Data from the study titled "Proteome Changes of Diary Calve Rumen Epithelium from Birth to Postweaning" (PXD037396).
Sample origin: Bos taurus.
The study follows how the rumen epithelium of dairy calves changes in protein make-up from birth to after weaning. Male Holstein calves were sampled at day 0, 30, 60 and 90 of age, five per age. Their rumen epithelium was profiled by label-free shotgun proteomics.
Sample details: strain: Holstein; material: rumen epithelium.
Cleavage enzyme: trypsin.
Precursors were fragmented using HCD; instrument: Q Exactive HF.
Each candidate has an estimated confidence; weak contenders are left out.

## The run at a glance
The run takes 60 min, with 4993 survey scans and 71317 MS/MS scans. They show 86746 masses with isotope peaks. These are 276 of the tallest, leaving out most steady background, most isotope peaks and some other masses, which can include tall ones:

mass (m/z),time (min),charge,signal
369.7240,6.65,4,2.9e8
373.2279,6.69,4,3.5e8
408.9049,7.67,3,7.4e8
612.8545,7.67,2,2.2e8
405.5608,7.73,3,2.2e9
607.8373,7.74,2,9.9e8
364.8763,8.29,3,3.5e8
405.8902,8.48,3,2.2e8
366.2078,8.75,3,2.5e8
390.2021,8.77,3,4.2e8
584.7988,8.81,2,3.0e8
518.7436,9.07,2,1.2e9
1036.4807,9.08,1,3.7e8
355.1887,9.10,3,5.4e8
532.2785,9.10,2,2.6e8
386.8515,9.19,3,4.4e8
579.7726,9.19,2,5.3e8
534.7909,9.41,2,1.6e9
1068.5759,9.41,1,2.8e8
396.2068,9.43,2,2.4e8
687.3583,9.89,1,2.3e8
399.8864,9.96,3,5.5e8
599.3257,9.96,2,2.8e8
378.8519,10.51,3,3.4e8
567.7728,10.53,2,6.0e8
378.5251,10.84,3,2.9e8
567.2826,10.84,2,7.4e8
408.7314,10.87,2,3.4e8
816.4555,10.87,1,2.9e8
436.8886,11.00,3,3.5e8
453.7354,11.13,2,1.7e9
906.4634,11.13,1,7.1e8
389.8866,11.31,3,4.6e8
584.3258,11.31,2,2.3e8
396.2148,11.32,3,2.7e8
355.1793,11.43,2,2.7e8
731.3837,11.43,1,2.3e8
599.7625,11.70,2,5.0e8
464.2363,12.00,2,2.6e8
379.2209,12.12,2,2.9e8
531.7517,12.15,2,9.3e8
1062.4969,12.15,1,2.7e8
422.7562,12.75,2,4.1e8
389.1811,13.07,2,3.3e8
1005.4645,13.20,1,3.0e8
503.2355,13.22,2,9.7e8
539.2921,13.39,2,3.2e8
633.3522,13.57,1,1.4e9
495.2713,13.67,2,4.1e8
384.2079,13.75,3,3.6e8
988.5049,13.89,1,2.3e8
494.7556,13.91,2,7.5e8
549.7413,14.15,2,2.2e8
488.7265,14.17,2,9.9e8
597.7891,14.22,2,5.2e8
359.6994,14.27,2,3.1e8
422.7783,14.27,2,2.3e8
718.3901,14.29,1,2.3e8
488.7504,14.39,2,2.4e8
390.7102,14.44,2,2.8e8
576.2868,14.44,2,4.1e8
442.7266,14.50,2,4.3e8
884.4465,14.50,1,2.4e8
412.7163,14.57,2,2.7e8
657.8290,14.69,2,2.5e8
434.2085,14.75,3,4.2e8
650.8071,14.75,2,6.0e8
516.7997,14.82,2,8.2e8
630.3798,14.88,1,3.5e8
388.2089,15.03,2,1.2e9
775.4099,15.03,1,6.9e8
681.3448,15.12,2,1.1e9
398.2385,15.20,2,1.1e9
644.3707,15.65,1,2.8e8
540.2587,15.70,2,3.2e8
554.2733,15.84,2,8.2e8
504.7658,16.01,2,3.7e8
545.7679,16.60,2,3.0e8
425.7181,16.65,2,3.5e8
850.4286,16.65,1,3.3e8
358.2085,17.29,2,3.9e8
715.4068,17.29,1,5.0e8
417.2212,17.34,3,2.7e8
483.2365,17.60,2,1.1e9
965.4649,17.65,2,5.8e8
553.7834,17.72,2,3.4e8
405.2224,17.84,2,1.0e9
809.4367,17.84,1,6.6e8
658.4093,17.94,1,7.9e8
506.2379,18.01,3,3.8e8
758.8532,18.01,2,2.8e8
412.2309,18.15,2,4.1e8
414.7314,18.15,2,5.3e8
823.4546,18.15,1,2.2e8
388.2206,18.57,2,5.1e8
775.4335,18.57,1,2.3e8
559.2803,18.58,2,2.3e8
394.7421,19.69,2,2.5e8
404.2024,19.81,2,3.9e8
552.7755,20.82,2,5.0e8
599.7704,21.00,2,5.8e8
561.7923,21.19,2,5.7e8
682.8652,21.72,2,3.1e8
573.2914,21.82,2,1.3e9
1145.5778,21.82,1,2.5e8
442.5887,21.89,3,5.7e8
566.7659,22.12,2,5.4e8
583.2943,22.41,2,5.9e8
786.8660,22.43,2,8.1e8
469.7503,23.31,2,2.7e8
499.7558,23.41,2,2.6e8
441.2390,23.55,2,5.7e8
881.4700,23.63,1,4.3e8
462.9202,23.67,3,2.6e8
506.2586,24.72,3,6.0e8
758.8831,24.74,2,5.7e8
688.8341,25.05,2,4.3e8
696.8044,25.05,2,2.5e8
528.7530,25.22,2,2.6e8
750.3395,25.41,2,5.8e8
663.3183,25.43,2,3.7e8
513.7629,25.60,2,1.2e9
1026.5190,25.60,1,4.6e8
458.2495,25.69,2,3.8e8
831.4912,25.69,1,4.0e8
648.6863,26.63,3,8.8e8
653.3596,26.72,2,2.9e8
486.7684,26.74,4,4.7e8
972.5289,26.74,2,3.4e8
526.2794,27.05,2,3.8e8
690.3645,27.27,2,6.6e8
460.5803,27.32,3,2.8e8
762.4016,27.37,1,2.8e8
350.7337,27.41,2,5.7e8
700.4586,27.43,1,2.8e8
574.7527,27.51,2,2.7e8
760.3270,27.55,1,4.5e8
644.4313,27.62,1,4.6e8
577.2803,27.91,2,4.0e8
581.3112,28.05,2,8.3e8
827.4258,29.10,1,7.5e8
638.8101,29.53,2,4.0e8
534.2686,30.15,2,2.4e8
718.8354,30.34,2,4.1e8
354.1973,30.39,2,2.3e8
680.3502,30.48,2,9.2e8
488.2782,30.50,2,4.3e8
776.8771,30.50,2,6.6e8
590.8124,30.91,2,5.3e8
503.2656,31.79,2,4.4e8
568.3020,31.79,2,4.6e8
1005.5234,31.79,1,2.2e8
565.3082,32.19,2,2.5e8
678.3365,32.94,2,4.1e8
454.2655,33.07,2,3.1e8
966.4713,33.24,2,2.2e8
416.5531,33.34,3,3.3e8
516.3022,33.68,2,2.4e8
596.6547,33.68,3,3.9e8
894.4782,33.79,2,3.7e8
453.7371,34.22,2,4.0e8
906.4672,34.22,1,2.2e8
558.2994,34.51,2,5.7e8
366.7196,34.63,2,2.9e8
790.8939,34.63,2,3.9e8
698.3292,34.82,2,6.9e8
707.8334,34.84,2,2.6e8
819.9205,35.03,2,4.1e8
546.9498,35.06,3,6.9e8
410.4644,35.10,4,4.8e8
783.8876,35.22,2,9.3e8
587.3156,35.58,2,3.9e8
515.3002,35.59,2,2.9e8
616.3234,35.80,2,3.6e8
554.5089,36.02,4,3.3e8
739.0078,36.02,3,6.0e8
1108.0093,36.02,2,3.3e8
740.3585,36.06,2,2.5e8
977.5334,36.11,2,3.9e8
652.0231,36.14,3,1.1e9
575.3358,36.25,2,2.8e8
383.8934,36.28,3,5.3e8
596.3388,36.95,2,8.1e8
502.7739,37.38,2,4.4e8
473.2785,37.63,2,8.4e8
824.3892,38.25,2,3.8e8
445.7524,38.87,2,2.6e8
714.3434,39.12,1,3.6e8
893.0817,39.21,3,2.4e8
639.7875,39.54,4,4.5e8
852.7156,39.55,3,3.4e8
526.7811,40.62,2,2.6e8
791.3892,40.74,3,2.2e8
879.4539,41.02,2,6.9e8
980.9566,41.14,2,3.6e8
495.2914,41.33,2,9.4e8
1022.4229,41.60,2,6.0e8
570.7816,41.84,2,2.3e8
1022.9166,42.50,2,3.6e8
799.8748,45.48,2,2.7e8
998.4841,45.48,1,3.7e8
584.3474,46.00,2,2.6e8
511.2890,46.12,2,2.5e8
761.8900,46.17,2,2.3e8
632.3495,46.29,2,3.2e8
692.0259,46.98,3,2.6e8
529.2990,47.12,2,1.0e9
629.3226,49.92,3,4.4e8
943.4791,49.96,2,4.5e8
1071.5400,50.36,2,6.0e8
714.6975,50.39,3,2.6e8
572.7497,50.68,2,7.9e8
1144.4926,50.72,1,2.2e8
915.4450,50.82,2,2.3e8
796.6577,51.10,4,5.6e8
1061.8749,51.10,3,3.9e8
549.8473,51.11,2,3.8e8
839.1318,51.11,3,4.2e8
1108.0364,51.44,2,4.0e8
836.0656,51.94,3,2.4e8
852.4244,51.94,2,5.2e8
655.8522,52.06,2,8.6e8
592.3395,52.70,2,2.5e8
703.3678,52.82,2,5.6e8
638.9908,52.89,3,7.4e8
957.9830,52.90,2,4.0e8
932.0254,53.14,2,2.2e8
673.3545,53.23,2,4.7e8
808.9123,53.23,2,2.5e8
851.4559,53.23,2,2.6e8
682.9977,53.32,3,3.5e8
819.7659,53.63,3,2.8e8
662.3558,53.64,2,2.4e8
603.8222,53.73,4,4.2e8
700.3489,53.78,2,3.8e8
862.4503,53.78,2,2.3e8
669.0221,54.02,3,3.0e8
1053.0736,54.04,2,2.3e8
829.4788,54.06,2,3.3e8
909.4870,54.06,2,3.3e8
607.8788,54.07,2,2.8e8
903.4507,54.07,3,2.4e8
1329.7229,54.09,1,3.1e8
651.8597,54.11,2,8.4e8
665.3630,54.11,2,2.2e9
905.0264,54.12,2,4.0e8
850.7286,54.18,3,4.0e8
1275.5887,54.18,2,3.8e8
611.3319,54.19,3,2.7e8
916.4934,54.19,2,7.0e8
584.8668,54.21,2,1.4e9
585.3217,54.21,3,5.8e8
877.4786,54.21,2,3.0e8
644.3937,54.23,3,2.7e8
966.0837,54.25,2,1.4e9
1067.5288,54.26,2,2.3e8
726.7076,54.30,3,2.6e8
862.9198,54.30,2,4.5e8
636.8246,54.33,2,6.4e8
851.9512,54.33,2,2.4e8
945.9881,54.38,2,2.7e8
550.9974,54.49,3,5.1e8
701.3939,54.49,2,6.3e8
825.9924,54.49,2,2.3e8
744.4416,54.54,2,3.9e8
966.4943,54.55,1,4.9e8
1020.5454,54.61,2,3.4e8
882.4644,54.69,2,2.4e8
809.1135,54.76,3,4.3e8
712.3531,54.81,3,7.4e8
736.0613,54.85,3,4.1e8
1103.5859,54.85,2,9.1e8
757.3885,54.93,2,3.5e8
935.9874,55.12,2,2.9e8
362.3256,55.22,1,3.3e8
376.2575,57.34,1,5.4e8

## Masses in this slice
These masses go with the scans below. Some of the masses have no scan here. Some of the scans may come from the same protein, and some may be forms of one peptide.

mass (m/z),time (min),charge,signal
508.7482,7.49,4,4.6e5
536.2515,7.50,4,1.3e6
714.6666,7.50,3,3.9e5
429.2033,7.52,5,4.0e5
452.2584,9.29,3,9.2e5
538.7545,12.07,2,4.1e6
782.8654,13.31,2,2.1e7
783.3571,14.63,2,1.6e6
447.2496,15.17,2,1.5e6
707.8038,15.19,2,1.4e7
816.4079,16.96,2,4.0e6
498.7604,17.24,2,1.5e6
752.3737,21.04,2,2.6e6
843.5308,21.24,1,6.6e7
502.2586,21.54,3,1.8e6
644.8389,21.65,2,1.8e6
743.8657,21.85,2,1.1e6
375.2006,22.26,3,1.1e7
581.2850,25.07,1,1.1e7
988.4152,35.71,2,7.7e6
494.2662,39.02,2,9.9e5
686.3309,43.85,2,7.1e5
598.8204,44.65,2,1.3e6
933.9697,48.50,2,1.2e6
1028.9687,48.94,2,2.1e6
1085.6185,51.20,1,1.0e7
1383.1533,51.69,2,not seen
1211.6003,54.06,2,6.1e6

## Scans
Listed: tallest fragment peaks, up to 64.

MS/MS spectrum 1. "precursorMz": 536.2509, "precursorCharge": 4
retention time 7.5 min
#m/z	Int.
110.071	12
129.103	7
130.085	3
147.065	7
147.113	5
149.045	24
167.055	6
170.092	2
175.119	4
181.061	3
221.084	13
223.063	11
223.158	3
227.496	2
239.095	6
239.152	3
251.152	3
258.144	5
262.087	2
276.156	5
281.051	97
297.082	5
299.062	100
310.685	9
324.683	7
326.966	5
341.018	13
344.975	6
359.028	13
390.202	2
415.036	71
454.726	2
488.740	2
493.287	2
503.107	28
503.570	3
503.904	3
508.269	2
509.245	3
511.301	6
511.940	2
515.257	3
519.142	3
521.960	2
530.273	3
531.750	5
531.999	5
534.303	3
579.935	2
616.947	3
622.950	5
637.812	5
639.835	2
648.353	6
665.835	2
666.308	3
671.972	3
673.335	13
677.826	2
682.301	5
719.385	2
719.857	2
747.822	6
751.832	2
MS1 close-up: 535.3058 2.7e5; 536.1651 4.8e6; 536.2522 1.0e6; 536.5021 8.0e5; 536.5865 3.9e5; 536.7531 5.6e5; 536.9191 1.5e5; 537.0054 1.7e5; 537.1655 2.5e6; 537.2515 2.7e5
Peptide: VRPGTHMEEEGRDDKEEK
Reliability: strong
From: Eukaryotic translation initiation factor 3 subunit G (EIF3G, F2Z4J5)
Peak labels: 147.11 -> y1+, 276.16 -> y2+, 488.74 -> y8++, 682.30 -> y11++, 747.82 -> y12++, 511.30 -> b5+, 648.35 -> b6+, 324.68 -> b6++, 390.20 -> b7++, 454.73 -> b8++, 579.94 -> b15+++, 622.95 -> b16+++, 129.10 -> y1-H2O+, 130.09 -> y1-NH3+, 258.14 -> y2-H2O+, 239.15 -> b2-NH3+, 493.29 -> b5-H2O+, 531.75 -> prec-H2O++++, 532.00 -> prec-NH3++++, 110.07 -> imm H

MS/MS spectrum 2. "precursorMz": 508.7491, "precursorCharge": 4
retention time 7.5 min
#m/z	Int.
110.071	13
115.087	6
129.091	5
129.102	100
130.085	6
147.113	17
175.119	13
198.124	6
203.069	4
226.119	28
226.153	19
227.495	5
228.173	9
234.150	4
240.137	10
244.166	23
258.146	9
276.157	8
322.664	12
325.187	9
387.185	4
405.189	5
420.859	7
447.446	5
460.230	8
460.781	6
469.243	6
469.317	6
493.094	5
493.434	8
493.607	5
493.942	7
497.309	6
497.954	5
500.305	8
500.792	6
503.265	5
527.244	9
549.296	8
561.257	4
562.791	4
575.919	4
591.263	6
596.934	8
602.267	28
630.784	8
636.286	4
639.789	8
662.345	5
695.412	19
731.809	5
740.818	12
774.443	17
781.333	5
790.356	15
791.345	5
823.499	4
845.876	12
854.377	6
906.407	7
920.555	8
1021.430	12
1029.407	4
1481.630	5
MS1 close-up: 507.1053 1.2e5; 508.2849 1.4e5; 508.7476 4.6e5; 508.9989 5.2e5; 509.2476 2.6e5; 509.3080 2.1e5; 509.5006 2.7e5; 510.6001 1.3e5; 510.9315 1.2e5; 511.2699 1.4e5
Peptide: VKPQVSDEKDEDEKEEK
Reliability: very strong
From: Eukaryotic translation initiation factor 3 subunit G (EIF3G, F2Z4J5)
Peak labels: 147.11 -> y1+, 276.16 -> y2+, 662.35 -> y5+, 906.41 -> y7+, 1021.43 -> y8+, 639.79 -> y10++, 740.82 -> y12++, 790.36 -> y13++, 527.24 -> y13+++, 854.38 -> y14++, 602.27 -> y15+++, 228.17 -> b2+, 129.10 -> y1-H2O+, 130.09 -> y1-NH3+, 258.15 -> y2-H2O+, 387.19 -> y3-H2O+, 322.66 -> y5-H2O++, 630.78 -> y10-H2O++, 731.81 -> y12-H2O++, 781.33 -> y13-H2O++, 845.88 -> y14-NH3++, 325.19 -> int(PQV)

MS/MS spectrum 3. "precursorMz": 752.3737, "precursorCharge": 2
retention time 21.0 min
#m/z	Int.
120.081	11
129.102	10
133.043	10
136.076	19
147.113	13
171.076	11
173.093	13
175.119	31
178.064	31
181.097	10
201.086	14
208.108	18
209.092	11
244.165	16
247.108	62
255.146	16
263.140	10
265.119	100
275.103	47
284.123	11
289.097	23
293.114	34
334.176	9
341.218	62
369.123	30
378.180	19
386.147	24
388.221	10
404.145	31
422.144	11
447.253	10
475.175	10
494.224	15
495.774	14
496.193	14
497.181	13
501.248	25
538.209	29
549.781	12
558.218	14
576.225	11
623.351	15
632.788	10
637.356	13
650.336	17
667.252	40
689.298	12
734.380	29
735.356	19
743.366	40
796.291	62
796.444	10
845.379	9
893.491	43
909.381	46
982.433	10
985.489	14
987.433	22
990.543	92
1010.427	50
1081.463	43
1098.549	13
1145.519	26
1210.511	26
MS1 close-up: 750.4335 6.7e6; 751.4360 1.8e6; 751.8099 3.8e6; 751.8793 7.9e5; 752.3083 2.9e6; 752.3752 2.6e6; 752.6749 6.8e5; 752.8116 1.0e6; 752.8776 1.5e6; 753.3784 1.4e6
Peptide: QPC(cam)QPPPVVC(cam)PPK
Reliability: very strong
From: Uncharacterized protein (LOC100848804, A0ABI0NXH1)
Peak labels: 147.11 -> y1+, 244.17 -> y2+, 341.22 -> y3+, 501.25 -> y4+, 796.44 -> y7+, 893.49 -> y8+, 447.25 -> y8++, 990.54 -> y9+, 495.77 -> y9++, 386.15 -> b3+, 129.10 -> y1-H2O+, 208.11 -> b2-H2O+, 209.09 -> b2-NH3+, 369.12 -> b3-NH3+, 496.19 -> b4-H2O+, 497.18 -> b4-NH3+, 985.49 -> b9-H2O+, 1145.52 -> b10-H2O+, 743.37 -> prec-H2O++, 650.34 -> int(PPPVVC(cam)), 133.04 -> imm C(cam)
Further peaks fit a co-eluting peptide: EYEATLEEC(cam)C(cam)AK/2 at m/z 751.81, with 293.11 -> b2+, 378.18 -> y3+, 538.21 -> y4+, 667.25 -> y5+, 796.29 -> y6+, 909.38 -> y7+, 1010.43 -> y8+, 1081.46 -> y9+, 1210.51 -> y10+

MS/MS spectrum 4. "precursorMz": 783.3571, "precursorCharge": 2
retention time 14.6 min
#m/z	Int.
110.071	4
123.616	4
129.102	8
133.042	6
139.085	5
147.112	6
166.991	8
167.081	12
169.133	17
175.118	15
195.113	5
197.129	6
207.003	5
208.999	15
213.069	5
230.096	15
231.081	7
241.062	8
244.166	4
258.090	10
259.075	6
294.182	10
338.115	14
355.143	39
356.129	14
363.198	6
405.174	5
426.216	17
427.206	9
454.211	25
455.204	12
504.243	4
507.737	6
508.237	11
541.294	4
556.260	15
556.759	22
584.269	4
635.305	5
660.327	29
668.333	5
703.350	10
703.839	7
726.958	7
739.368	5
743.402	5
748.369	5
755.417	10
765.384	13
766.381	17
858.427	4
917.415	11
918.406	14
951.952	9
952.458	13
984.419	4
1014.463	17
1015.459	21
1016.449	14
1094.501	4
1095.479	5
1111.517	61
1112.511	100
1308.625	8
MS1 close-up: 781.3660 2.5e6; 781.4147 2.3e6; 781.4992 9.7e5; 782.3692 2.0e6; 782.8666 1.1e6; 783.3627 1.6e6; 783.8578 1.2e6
Peptide: C(cam)PPVPPPQ(deam)QC(cam)QEK
Reliability: very weak
Close rivals: C(cam)PPVPPPQQ(deam)C(cam)QEK [very weak]; C(cam)PPVPPPQQC(cam)Q(deam)EK [very weak]
From: Uncharacterized protein (LOC100848804, A0ABI0NXH1)
Peak labels under the best match: 147.11 -> y1+, 918.41 -> y7+, 1015.46 -> y8+, 508.24 -> y8++, 1112.51 -> y9+, 556.76 -> y9++, 1308.63 -> y11+, 703.35 -> y12++, 258.09 -> b2+, 355.14 -> b3+, 454.21 -> b4+, 129.10 -> y1-H2O+, 1094.50 -> y9-H2O+, 1095.48 -> y9-NH3+, 133.04 -> a1+, 230.10 -> a2+, 294.18 -> int(PPV)

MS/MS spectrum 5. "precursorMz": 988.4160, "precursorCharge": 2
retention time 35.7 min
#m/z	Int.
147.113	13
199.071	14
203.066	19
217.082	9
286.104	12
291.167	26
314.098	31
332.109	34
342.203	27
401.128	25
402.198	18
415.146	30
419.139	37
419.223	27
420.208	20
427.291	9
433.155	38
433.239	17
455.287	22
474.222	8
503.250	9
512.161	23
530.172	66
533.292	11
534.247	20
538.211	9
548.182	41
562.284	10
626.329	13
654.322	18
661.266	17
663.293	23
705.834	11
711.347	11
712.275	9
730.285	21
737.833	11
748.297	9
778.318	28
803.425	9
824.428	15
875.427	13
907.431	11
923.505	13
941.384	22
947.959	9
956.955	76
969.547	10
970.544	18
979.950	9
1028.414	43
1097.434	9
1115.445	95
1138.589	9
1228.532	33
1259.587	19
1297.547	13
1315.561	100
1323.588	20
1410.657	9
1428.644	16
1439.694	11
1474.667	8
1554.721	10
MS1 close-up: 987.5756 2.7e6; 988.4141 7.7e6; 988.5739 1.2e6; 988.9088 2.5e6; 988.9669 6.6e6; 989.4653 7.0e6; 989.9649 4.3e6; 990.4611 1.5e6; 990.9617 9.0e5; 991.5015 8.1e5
Peptide: (ac)-SSDTDISLSSYDEDQGSK
Reliability: very strong
From: HIG1 hypoxia inducible domain family member 1A (LOC101907084, G3X833)
Peak labels: 147.11 -> y1+, 291.17 -> y3+, 419.22 -> y4+, 534.25 -> y5+, 663.29 -> y6+, 778.32 -> y7+, 941.38 -> y8+, 1028.41 -> y9+, 1115.45 -> y10+, 1228.53 -> y11+, 1315.56 -> y12+, 1428.64 -> y13+, 217.08 -> b2+, 332.11 -> b3+, 433.16 -> b4+, 548.18 -> b5+, 661.27 -> b6+, 748.30 -> b7+, 402.20 -> y4-NH3+, 1097.43 -> y10-H2O+, 1297.55 -> y12-H2O+, 199.07 -> b2-H2O+, 314.10 -> b3-H2O+, 415.15 -> b4-H2O+, 530.17 -> b5-H2O+, 730.29 -> b7-H2O+, 203.07 -> int(SD), 419.14 -> int(SDTD)

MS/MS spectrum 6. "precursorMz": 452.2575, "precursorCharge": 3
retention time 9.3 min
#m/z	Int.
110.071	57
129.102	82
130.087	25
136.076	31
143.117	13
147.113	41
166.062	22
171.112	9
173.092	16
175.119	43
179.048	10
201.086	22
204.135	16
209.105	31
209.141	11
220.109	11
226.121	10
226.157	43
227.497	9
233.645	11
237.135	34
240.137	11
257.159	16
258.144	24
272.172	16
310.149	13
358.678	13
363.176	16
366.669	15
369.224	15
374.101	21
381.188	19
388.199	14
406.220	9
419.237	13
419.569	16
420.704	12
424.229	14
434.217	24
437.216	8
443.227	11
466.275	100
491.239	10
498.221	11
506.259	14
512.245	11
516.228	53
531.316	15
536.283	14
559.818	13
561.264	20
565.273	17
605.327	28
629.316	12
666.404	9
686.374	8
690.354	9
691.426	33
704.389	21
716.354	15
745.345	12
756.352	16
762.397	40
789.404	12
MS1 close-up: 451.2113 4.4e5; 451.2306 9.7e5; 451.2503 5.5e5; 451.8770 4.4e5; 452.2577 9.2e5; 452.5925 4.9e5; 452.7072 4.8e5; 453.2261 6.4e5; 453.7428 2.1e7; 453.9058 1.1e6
Peptide: VHEGIQPKPPPR
Reliability: very strong
From: Sodium/hydrogen exchanger (SLC9A2, E1BB11)
Peak labels: 175.12 -> y1+, 272.17 -> y2+, 369.22 -> y3+, 466.28 -> y4+, 233.65 -> y4++, 691.43 -> y6+, 559.82 -> y10++, 419.24 -> y11+++, 237.14 -> b2+, 536.28 -> b5+, 209.14 -> a2+, 437.22 -> int(HEGI), 110.07 -> imm H, 419.57 -> y11+++ isotope

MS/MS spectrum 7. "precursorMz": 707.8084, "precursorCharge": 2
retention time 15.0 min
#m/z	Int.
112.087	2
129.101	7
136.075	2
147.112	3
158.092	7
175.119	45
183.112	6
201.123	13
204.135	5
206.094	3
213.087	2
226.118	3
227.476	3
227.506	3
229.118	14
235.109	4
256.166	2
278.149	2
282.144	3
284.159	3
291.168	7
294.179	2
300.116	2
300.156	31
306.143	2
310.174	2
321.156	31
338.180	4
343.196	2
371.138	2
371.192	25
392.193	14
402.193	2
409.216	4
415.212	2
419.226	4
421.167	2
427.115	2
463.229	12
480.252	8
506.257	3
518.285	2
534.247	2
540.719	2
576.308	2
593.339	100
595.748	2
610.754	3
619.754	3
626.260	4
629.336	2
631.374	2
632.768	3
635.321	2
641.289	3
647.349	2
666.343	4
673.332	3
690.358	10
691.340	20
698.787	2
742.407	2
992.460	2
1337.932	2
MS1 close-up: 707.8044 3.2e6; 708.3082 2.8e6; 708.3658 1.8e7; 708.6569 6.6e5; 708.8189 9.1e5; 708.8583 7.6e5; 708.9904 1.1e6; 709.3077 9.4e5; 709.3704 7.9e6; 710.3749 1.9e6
Peptide: not identified

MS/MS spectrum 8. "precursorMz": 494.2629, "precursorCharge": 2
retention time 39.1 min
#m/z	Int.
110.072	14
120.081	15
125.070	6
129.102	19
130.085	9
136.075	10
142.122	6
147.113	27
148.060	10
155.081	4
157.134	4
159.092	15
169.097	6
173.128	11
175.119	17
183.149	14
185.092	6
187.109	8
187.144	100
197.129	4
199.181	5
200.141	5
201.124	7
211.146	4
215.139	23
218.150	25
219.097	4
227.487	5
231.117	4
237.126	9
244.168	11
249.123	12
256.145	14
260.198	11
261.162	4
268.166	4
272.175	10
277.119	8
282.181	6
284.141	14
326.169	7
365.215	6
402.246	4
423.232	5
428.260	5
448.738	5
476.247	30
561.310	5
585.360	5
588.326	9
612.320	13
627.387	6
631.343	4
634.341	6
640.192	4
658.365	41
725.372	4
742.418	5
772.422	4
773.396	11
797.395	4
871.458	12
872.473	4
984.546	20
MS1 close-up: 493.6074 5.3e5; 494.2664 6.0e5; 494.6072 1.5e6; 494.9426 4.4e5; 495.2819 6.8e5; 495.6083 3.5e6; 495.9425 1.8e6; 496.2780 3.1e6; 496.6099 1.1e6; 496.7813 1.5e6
Peptide: TLDPSWLR
Reliability: weak
From: Mitochondrial potassium channel ATP-binding subunit (ABCB8, G3MYQ9), if the peptide is right
Peak labels: 175.12 -> y1+, 561.31 -> y4+, 658.37 -> y5+, 773.40 -> y6+, 215.14 -> b2+, 197.13 -> b2-H2O+, 187.14 -> a2+, 326.17 -> int(LDP), 159.09 -> imm W

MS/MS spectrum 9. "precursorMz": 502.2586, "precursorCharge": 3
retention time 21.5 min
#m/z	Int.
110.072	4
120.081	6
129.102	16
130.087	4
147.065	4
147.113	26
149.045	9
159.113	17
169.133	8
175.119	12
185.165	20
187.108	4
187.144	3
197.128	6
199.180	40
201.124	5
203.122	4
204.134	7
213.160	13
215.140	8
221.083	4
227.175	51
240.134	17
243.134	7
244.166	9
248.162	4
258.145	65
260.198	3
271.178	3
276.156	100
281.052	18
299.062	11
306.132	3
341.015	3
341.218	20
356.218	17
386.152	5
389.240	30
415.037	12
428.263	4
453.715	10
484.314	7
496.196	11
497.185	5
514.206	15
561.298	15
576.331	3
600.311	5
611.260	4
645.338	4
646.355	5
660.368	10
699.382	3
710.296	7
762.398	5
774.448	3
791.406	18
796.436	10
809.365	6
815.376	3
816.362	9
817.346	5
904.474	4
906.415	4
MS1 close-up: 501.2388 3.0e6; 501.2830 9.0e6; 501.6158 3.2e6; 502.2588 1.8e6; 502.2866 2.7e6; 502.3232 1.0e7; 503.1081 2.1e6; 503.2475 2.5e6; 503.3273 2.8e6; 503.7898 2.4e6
Peptide: QPC(cam)QPPPVVC(cam)PPK picked at isotope +1
Reliability: strong
From: Uncharacterized protein (LOC100848804, A0ABI0NXH1)
Peak labels: 147.11 -> y1+, 244.17 -> y2+, 341.22 -> y3+, 600.31 -> y5+, 699.38 -> y6+, 796.44 -> y7+, 386.15 -> b3+, 514.21 -> b4+, 611.26 -> b5+, 129.10 -> y1-H2O+, 130.09 -> y1-NH3+, 496.20 -> b4-H2O+, 497.19 -> b4-NH3+

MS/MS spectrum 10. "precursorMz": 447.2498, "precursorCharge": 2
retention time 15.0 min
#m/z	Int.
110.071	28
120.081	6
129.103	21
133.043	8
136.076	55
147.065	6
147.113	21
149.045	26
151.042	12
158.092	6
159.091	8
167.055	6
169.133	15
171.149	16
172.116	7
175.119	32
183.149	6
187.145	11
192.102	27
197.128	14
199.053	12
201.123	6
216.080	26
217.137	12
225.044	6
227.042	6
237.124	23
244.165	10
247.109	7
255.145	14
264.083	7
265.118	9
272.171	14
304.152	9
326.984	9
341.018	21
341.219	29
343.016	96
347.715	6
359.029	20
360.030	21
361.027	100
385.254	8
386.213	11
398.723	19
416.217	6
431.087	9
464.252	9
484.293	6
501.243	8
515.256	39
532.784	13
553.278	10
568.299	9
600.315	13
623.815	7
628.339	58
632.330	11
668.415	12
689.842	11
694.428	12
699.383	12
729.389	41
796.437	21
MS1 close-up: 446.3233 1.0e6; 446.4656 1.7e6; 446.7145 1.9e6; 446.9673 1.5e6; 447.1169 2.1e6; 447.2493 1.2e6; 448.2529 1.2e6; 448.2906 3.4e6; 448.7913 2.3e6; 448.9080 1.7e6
Compared with scan 3, the neutral mass is about 610.25 Da lighter. The peaks in common include scan 3's y1+, y2+, y3+, y4+ and y7+.
Peptide: PPVVC(cam)PPK
Reliability: very strong
From: Uncharacterized protein (LOC100848804, A0ABI0NXH1)
Peak labels: 147.11 -> y1+, 244.17 -> y2+, 341.22 -> y3+, 501.24 -> y4+, 600.32 -> y5+, 699.38 -> y6+, 796.44 -> y7+, 398.72 -> y7++, 553.28 -> b5+, 129.10 -> y1-H2O+, 632.33 -> b6-H2O+, 133.04 -> imm C(cam)

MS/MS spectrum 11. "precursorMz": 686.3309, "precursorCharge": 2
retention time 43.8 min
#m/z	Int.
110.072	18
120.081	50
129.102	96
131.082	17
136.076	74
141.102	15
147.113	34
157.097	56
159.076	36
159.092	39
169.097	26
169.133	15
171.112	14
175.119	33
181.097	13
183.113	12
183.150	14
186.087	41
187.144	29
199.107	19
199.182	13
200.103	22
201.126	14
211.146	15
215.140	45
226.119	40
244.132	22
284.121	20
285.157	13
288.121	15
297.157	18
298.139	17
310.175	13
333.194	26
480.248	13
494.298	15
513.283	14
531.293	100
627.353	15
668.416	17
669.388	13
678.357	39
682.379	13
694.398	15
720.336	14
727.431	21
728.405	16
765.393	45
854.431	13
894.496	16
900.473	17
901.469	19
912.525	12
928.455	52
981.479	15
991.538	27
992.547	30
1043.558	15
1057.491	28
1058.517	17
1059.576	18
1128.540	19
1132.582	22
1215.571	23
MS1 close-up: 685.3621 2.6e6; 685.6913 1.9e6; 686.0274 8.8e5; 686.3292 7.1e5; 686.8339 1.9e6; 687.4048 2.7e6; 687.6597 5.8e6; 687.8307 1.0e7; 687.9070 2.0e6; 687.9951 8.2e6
Peptide: GVSAEYSFPTWK
Reliability: very strong
From: Sorting and assembly machinery component 50 homolog (SAMM50, Q2HJ55)
Peak labels: 147.11 -> y1+, 333.19 -> y2+, 531.29 -> y4+, 678.36 -> y5+, 765.39 -> y6+, 928.46 -> y7+, 1057.49 -> y8+, 1128.54 -> y9+, 1215.57 -> y10+, 157.10 -> b2+, 244.13 -> b3+, 513.28 -> y4-H2O+, 226.12 -> b3-H2O+, 297.16 -> b4-H2O+, 129.10 -> a2+, 131.08 -> int(SA-CO), 159.08 -> int(SA), 171.11 -> int(PT-CO), 181.10 -> int(PT-H2O), 199.11 -> int(PT), 288.12 -> int(SAE), 120.08 -> imm F, 136.08 -> imm Y, 159.09 -> imm W

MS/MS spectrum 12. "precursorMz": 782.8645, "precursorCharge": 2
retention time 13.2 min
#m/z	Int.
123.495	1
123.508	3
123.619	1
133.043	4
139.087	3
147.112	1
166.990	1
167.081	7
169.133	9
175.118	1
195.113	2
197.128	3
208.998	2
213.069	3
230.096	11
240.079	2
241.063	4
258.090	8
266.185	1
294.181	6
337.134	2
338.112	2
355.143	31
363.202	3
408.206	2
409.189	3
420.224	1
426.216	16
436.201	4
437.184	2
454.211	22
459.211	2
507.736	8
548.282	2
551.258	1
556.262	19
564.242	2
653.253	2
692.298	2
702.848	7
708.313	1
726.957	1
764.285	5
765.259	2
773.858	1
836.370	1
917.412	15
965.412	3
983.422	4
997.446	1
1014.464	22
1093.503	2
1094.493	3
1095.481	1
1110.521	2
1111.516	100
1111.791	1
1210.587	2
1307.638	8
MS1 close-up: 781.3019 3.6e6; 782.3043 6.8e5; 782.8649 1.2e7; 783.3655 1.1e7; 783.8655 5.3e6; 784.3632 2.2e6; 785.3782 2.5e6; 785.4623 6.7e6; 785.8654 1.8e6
Peptide: C(cam)PPVPPPQQC(cam)QEK
Reliability: very strong
From: Uncharacterized protein (LOC100848804, A0ABI0NXH1)
Peak labels: 147.11 -> y1+, 564.24 -> y4+, 692.30 -> y5+, 917.41 -> y7+, 459.21 -> y7++, 1014.46 -> y8+, 507.74 -> y8++, 1111.52 -> y9+, 556.26 -> y9++, 1210.59 -> y10+, 1307.64 -> y11+, 702.85 -> y12++, 258.09 -> b2+, 355.14 -> b3+, 454.21 -> b4+, 551.26 -> b5+, 997.45 -> y8-NH3+, 1093.50 -> y9-H2O+, 1094.49 -> y9-NH3+, 240.08 -> b2-H2O+, 337.13 -> b3-H2O+, 436.20 -> b4-H2O+, 133.04 -> a1+, 230.10 -> a2+, 426.22 -> a4+, 773.86 -> prec-H2O++, 169.13 -> int(PV-CO), 195.11 -> int(PP), 197.13 -> int(PV), 294.18 -> int(PPV), 420.22 -> int(PPPQ), 548.28 -> int(PPPQQ), 708.31 -> int(PPPQQC(cam))

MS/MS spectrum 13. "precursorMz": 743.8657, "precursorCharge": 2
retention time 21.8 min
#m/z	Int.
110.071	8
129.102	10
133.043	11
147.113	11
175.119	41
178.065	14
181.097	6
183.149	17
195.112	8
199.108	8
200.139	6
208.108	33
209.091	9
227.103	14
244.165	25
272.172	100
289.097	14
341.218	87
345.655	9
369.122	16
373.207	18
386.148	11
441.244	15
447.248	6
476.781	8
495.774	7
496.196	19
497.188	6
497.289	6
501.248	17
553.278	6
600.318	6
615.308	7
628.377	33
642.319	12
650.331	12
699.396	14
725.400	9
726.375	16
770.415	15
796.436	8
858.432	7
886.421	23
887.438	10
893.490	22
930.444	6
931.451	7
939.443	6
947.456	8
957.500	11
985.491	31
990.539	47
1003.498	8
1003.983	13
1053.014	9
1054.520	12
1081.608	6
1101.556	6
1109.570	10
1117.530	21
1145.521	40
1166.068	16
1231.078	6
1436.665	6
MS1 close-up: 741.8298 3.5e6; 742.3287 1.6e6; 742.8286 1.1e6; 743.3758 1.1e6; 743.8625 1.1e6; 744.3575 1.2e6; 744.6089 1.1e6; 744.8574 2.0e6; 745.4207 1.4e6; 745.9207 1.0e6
Compared with scan 3, this peptide measures about 17.02 Da lighter. Recurring here: scan 3's y2+, y3+, y4+, y7+, y8+, y8++, y9+ and y9++. Shifted by that mass: scan 3's b3+ to 369.12.
Peptide: (pyro)-QPC(cam)QPPPVVC(cam)PPK
Reliability: very strong
From: Uncharacterized protein (LOC100848804, A0ABI0NXH1)
Peak labels: 147.11 -> y1+, 244.17 -> y2+, 341.22 -> y3+, 501.25 -> y4+, 600.32 -> y5+, 796.44 -> y7+, 893.49 -> y8+, 447.25 -> y8++, 990.54 -> y9+, 495.77 -> y9++, 209.09 -> b2+, 369.12 -> b3+, 497.19 -> b4+, 129.10 -> y1-H2O+, 181.10 -> a2+, 386.15 -> int(PC(cam)Q), 553.28 -> int(PPVVC(cam)), 650.33 -> int(PPPVVC(cam)), 133.04 -> imm C(cam)

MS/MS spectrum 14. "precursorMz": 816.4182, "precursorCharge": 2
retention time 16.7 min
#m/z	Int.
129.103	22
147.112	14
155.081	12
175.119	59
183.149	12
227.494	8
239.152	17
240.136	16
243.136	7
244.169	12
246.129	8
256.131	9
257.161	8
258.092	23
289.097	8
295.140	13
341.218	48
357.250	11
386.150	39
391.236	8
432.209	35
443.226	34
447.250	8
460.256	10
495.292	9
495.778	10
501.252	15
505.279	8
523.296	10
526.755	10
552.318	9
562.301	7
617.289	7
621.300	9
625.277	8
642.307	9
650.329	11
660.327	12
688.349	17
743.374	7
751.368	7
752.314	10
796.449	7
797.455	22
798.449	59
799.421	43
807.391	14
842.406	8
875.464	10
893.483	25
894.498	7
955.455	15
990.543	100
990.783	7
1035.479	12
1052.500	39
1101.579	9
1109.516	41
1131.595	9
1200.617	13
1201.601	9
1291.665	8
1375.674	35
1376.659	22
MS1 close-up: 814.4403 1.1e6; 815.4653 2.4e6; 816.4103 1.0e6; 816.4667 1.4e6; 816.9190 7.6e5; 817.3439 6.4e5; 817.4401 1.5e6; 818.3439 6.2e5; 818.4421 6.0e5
Against scan 3, this peptide measures about 128.09 Da heavier. Recurring here: scan 3's y2+, y3+, y4+, y7+, y8+, y8++, y9+ and y9++.
Peptide: KQPC(cam)QPPPVVC(cam)PPK
Reliability: very strong
From: Uncharacterized protein (LOC100848804, A0ABI0NXH1)
Peak labels: 147.11 -> y1+, 244.17 -> y2+, 341.22 -> y3+, 501.25 -> y4+, 796.45 -> y7+, 893.48 -> y8+, 447.25 -> y8++, 990.54 -> y9+, 495.78 -> y9++, 1375.67 -> y12+, 688.35 -> y12++, 257.16 -> b2+, 642.31 -> b5+, 1131.60 -> b10+, 743.37 -> b13++, 129.10 -> y1-H2O+, 1101.58 -> y10-NH3+, 239.15 -> b2-H2O+, 240.14 -> b2-NH3+, 625.28 -> b5-NH3+, 386.15 -> int(QPC(cam)), 391.24 -> int(PPPV)

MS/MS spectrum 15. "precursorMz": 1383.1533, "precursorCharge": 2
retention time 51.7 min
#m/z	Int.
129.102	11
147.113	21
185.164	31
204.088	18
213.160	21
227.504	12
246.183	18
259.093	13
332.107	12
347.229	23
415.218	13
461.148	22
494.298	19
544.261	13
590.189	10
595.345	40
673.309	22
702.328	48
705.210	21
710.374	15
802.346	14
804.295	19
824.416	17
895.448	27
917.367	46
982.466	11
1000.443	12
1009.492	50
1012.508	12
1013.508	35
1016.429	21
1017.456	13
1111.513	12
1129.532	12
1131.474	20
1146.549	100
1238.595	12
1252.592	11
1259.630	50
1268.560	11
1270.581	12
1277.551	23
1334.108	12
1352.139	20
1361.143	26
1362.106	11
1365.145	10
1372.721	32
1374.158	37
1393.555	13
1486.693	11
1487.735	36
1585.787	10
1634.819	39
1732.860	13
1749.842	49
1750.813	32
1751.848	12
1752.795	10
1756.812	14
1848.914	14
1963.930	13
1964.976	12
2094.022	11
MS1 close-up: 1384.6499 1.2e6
Peptide: VLSDEEEDVDFDIIHNANDTFTVK
Reliability: strong
From: Filamin B (FLNB, E1BKX7)
Peak labels: 147.11 -> y1+, 246.18 -> y2+, 347.23 -> y3+, 494.30 -> y4+, 595.35 -> y5+, 710.37 -> y6+, 824.42 -> y7+, 895.45 -> y8+, 1009.49 -> y9+, 1146.55 -> y10+, 1259.63 -> y11+, 1372.72 -> y12+, 1487.74 -> y13+, 1634.82 -> y14+, 1749.84 -> y15+, 1848.91 -> y16+, 1963.93 -> y17+, 982.47 -> y17++, 1111.51 -> y19++, 213.16 -> b2+, 415.22 -> b4+, 544.26 -> b5+, 673.31 -> b6+, 802.35 -> b7+, 917.37 -> b8+, 1016.43 -> b9+, 1131.47 -> b10+, 1393.56 -> b12+, 1756.81 -> b15+, 129.10 -> y1-H2O+, 1129.53 -> y10-NH3+, 1268.56 -> y22-NH3++, 185.16 -> a2+, 1374.16 -> prec-H2O++, 259.09 -> int(EE), 332.11 -> int(SDE), 461.15 -> int(SDEE)

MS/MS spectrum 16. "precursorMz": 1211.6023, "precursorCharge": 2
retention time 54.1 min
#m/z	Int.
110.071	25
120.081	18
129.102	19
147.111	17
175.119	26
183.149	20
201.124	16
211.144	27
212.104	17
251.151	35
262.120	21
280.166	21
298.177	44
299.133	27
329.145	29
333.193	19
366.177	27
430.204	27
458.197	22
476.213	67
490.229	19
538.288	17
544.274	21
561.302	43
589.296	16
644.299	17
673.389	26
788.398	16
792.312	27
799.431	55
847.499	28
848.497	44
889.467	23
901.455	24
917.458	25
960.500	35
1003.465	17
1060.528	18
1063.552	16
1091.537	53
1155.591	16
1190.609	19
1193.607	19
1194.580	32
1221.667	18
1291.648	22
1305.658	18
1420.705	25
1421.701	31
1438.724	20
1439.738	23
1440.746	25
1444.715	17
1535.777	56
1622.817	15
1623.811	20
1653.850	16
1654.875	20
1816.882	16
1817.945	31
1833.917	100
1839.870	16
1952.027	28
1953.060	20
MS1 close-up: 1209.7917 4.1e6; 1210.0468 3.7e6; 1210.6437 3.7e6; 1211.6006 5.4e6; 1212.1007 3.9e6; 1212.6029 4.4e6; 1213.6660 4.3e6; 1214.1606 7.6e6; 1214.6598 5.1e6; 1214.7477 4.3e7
Peptide: FGGVDIPNSPFTVMATDGEVAAVK
Reliability: very strong
From: Filamin B (FLNB, E1BKX7)
Peak labels: 147.11 -> y1+, 673.39 -> y7+, 889.47 -> y9+, 960.50 -> y10+, 1091.54 -> y11+, 1190.61 -> y12+, 1291.65 -> y13+, 1438.72 -> y14+, 1535.78 -> y15+, 1622.82 -> y16+, 1833.92 -> y18+, 917.46 -> y18++, 262.12 -> b3+, 476.21 -> b5+, 589.30 -> b6+, 129.10 -> y1-H2O+, 1420.71 -> y14-H2O+, 1421.70 -> y14-NH3+, 1816.88 -> y18-NH3+, 458.20 -> b5-H2O+, 1444.72 -> b14-H2O+, 561.30 -> a6+, 299.13 -> int(PNS), 329.15 -> int(GGVD), 120.08 -> imm F, 1439.74 -> y14+ isotope, 1440.75 -> y14+ 2nd isotope, 1623.81 -> y16+ isotope

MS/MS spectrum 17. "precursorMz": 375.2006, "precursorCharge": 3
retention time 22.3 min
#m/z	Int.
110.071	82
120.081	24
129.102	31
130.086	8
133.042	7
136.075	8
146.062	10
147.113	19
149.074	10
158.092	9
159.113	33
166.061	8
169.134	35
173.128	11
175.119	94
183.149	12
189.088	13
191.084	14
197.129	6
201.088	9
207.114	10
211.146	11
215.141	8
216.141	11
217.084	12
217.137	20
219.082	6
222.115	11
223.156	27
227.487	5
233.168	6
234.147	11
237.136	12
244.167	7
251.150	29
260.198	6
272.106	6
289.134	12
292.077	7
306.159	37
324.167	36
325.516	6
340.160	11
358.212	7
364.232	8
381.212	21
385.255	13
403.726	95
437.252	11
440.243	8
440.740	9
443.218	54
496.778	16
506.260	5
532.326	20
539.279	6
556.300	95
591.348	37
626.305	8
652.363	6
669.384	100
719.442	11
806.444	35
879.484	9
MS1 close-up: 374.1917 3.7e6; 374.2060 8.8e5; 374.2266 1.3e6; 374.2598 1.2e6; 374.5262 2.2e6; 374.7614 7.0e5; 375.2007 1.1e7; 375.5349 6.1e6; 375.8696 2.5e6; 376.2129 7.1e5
Peptide: MSVHLIHMR
Reliability: very strong
From: HIG1 hypoxia inducible domain family member 1A (LOC101907084, G3X833)
Peak labels: 175.12 -> y1+, 306.16 -> y2+, 443.22 -> y3+, 222.12 -> y3++, 556.30 -> y4+, 669.38 -> y5+, 806.44 -> y6+, 403.73 -> y6++, 496.78 -> y8++, 219.08 -> b2+, 158.09 -> y1-NH3+, 289.13 -> y2-NH3+, 539.28 -> y4-NH3+, 652.36 -> y5-NH3+, 191.08 -> a2+, 223.16 -> int(HL-CO), 237.14 -> int(VH), 251.15 -> int(HL), 324.17 -> int(SVH), 364.23 -> int(HLI), 437.25 -> int(SVHL), 110.07 -> imm H

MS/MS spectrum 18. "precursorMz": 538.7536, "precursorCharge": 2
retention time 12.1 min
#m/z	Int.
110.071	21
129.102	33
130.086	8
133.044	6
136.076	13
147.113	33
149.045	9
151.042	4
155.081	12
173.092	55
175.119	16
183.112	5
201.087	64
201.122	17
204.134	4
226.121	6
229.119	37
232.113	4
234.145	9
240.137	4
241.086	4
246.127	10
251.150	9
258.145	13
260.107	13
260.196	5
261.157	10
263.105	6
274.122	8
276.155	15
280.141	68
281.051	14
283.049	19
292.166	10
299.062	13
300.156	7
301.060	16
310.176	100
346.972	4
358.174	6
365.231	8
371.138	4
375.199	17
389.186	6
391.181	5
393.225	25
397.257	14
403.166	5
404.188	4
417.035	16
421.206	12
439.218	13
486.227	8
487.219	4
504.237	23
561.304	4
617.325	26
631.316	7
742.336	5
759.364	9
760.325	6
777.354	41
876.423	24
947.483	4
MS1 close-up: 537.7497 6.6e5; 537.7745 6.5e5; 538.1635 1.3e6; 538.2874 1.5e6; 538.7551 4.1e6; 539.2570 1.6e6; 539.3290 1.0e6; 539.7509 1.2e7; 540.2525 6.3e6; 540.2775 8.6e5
Peptide: AEVC(cam)IENNK
Reliability: very strong
From: Filamin B (FLNB, E1BKX7)
Peak labels: 147.11 -> y1+, 261.16 -> y2+, 375.20 -> y3+, 504.24 -> y4+, 617.33 -> y5+, 777.35 -> y6+, 389.19 -> y6++, 876.42 -> y7+, 201.09 -> b2+, 300.16 -> b3+, 129.10 -> y1-H2O+, 130.09 -> y1-NH3+, 358.17 -> y3-NH3+, 486.23 -> y4-H2O+, 487.22 -> y4-NH3+, 760.33 -> y6-NH3+, 173.09 -> a2+, 403.17 -> int(C(cam)IE), 133.04 -> imm C(cam)

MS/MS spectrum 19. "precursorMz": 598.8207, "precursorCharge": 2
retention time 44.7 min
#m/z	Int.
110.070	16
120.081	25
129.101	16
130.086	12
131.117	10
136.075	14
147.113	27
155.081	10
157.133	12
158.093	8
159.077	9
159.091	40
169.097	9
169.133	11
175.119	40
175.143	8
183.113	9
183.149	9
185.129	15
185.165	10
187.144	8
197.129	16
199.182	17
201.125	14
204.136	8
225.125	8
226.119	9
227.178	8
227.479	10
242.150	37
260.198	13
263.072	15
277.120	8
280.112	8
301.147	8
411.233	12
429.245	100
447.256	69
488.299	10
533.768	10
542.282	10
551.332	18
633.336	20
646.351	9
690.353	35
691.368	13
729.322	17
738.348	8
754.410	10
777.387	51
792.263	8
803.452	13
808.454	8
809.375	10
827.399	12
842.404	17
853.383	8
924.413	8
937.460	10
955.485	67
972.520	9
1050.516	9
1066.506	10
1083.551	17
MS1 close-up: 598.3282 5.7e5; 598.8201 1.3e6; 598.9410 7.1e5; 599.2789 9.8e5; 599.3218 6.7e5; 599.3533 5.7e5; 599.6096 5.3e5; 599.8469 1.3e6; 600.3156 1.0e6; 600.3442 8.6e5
Peptide: LAGLWGSDHLK
Reliability: strong
From: Visual system homeobox 1 (VSX1, Q9GMA3)
Peak labels: 147.11 -> y1+, 260.20 -> y2+, 842.40 -> y7+, 955.49 -> y8+, 1083.55 -> y10+, 542.28 -> y10++, 185.13 -> b2+, 242.15 -> b3+, 937.46 -> b9+, 1050.52 -> b10+, 129.10 -> y1-H2O+, 130.09 -> y1-NH3+, 533.77 -> y10-NH3++, 157.13 -> a2+, 110.07 -> imm H, 159.09 -> imm W

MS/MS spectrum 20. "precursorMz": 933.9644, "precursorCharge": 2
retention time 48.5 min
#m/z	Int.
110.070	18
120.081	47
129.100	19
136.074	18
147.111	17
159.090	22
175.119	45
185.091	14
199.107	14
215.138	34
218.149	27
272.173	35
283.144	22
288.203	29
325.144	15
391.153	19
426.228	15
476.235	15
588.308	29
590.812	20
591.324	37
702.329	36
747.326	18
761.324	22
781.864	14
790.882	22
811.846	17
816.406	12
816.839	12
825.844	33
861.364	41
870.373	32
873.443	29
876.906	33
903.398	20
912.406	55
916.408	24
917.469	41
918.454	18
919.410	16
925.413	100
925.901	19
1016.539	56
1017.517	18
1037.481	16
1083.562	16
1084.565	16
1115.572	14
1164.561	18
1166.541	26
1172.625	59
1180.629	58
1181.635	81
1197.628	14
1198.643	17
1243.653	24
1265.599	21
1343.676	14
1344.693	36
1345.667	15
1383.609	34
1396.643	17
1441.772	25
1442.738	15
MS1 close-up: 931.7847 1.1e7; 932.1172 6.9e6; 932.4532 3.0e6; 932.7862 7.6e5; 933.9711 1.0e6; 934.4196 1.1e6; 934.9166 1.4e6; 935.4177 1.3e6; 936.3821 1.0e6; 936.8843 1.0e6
Peptide: FYDPTAGVVTLDGQDLR
Reliability: very strong
From: Mitochondrial potassium channel ATP-binding subunit (ABCB8, G3MYQ9)
Peak labels: 175.12 -> y1+, 288.20 -> y2+, 588.31 -> y5+, 917.47 -> y8+, 1016.54 -> y9+, 1172.63 -> y11+, 1243.65 -> y12+, 1344.69 -> y13+, 1441.77 -> y14+, 283.14 -> a2+, 120.08 -> imm F, 136.07 -> imm Y

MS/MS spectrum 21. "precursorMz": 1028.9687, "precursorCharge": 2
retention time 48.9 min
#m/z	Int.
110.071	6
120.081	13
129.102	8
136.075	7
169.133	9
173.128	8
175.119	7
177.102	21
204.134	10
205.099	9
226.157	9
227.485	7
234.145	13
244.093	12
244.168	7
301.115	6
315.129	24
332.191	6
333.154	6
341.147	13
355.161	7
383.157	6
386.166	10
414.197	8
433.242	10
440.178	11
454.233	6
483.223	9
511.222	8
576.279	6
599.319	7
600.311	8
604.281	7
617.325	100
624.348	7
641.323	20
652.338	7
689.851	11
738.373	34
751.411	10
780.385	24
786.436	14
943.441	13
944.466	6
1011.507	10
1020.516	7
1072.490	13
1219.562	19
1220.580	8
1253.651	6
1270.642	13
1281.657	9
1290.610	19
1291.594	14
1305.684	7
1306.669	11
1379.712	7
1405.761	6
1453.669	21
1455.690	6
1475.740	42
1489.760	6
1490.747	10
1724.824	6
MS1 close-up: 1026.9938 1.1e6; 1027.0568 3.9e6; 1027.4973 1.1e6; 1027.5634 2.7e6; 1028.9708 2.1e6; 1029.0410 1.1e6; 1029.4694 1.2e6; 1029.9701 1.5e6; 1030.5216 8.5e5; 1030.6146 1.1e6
Peptide: GFQDGVYAFEYYPSTQGK
Reliability: very strong
From: Filamin B (FLNB, E1BKX7)
Peak labels: 204.13 -> y2+, 332.19 -> y3+, 433.24 -> y4+, 617.33 -> y6+, 780.39 -> y7+, 943.44 -> y8+, 1072.49 -> y9+, 1219.56 -> y10+, 1290.61 -> y11+, 1453.67 -> y12+, 205.10 -> b2+, 333.15 -> b3+, 604.28 -> b6+, 129.10 -> y1-H2O+, 599.32 -> y6-H2O+, 177.10 -> a2+, 576.28 -> a6+, 301.12 -> int(QDG), 414.20 -> int(PSTQ), 440.18 -> int(FEY), 511.22 -> int(YAFE), 120.08 -> imm F, 136.08 -> imm Y

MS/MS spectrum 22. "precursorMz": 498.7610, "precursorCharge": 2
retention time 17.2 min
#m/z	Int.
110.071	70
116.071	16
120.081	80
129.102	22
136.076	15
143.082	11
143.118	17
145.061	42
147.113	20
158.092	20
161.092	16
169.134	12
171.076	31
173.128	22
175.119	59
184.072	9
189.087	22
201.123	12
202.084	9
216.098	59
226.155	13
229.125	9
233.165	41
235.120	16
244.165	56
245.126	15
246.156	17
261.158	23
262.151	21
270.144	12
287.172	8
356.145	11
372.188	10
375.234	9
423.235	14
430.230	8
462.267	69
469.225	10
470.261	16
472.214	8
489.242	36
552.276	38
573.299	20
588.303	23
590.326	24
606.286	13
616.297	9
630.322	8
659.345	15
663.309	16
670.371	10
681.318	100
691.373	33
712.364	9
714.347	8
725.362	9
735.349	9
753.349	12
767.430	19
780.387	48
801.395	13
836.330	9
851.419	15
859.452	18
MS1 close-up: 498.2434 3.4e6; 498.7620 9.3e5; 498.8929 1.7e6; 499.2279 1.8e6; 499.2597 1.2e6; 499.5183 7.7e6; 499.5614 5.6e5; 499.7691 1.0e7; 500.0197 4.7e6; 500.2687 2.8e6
Peptide: HPEEIFPK
Reliability: very strong
From: Small ribosomal subunit protein uS9m (MRPS9, Q58DQ5)
Peak labels: 147.11 -> y1+, 244.17 -> y2+, 859.45 -> y7+, 430.23 -> y7++, 235.12 -> b2+, 606.29 -> b5+, 753.35 -> b6+, 129.10 -> y1-H2O+, 226.16 -> y2-H2O+, 735.35 -> b6-H2O+, 725.36 -> a6+, 356.15 -> int(PEE), 469.23 -> int(PEEI), 616.30 -> int(PEEIF), 110.07 -> imm H, 120.08 -> imm F

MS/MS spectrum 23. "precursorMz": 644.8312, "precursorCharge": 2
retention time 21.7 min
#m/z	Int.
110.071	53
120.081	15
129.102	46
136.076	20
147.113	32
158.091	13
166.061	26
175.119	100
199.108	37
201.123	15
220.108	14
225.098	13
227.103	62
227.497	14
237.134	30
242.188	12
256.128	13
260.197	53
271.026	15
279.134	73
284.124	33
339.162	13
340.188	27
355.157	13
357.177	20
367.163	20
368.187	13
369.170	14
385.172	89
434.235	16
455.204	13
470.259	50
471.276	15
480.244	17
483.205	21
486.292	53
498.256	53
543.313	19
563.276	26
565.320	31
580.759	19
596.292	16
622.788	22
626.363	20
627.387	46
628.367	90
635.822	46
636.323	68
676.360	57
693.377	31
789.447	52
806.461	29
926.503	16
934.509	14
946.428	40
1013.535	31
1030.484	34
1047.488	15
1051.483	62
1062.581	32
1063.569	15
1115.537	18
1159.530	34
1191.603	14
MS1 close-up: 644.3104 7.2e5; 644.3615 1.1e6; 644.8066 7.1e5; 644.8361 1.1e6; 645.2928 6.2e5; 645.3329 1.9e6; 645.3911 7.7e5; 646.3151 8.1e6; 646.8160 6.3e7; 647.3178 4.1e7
Peptide: QFSHLIESTAR
Reliability: strong
Peak labels: 175.12 -> y1+, 434.24 -> y4+, 563.28 -> y5+, 676.36 -> y6+, 789.45 -> y7+, 926.50 -> y8+, 1013.54 -> y9+, 158.09 -> y1-NH3+, 636.32 -> prec-NH3++, 110.07 -> imm H, 120.08 -> imm F

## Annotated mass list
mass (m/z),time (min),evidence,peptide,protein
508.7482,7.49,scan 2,VKPQVSDEKDEDEKEEK,EIF3G
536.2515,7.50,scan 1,VRPGTHMEEEGRDDKEEK,EIF3G
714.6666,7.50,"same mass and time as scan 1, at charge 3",VRPGTHMEEEGRDDKEEK,EIF3G
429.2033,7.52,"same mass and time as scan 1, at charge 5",VRPGTHMEEEGRDDKEEK,EIF3G
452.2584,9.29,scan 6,VHEGIQPKPPPR,SLC9A2
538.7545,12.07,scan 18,AEVC(cam)IENNK,FLNB
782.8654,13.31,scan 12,C(cam)PPVPPPQQC(cam)QEK,Uncharacterized protein (A0ABI0NXH1)
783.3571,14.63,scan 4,C(cam)PPVPPPQ(deam)QC(cam)QEK (site uncertain),Uncharacterized protein (A0ABI0NXH1)
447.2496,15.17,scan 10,PPVVC(cam)PPK,Uncharacterized protein (A0ABI0NXH1)
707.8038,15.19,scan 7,not assigned,-
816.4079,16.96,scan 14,KQPC(cam)QPPPVVC(cam)PPK,Uncharacterized protein (A0ABI0NXH1)
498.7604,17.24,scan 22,HPEEIFPK,MRPS9
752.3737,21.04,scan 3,QPC(cam)QPPPVVC(cam)PPK,Uncharacterized protein (A0ABI0NXH1)
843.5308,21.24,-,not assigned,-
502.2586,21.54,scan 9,QPC(cam)QPPPVVC(cam)PPK picked at isotope +1,Uncharacterized protein (A0ABI0NXH1)
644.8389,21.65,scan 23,QFSHLIESTAR,-
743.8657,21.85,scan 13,(pyro)-QPC(cam)QPPPVVC(cam)PPK,Uncharacterized protein (A0ABI0NXH1)
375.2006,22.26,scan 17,MSVHLIHMR,HIG1 hypoxia inducible domain family member 1A (G3X833)
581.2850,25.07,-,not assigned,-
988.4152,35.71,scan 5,(ac)-SSDTDISLSSYDEDQGSK,HIG1 hypoxia inducible domain family member 1A (G3X833)
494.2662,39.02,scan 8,TLDPSWLR (uncertain),"ABCB8, if the peptide is right"
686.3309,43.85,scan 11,GVSAEYSFPTWK,SAMM50
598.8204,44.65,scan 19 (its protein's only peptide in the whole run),LAGLWGSDHLK,VSX1 (rests on one peptide)
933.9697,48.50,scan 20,FYDPTAGVVTLDGQDLR,ABCB8
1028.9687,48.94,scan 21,GFQDGVYAFEYYPSTQGK,FLNB
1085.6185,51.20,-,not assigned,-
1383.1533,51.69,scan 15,VLSDEEEDVDFDIIHNANDTFTVK,FLNB
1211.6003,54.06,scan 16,FGGVDIPNSPFTVMATDGEVAAVK,FLNB

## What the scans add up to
- Scans 1 and 2: 2 peptides of Eukaryotic translation initiation factor 3 subunit G (EIF3G, F2Z4J5). These scans cover residues 321-338 and 402-418 of its 2054 residues.
- Scans 3, 4, 9, 10, 12, 13 and 14: 4 peptides of Uncharacterized protein (LOC100848804, A0ABI0NXH1). These scans cover residues 9-22 and 54-66 of its 72 residues.
- Scans 5 and 17: 2 peptides of HIG1 hypoxia inducible domain family member 1A (LOC101907084, G3X833). These scans cover residues 11-28 and 65-73 of its 105 residues.
- Scans 15, 16, 18 and 21: 4 peptides of Filamin B (FLNB, E1BKX7). These scans cover residues 505-522, 787-810, 1178-1186 and 1721-1744 of its 2633 residues.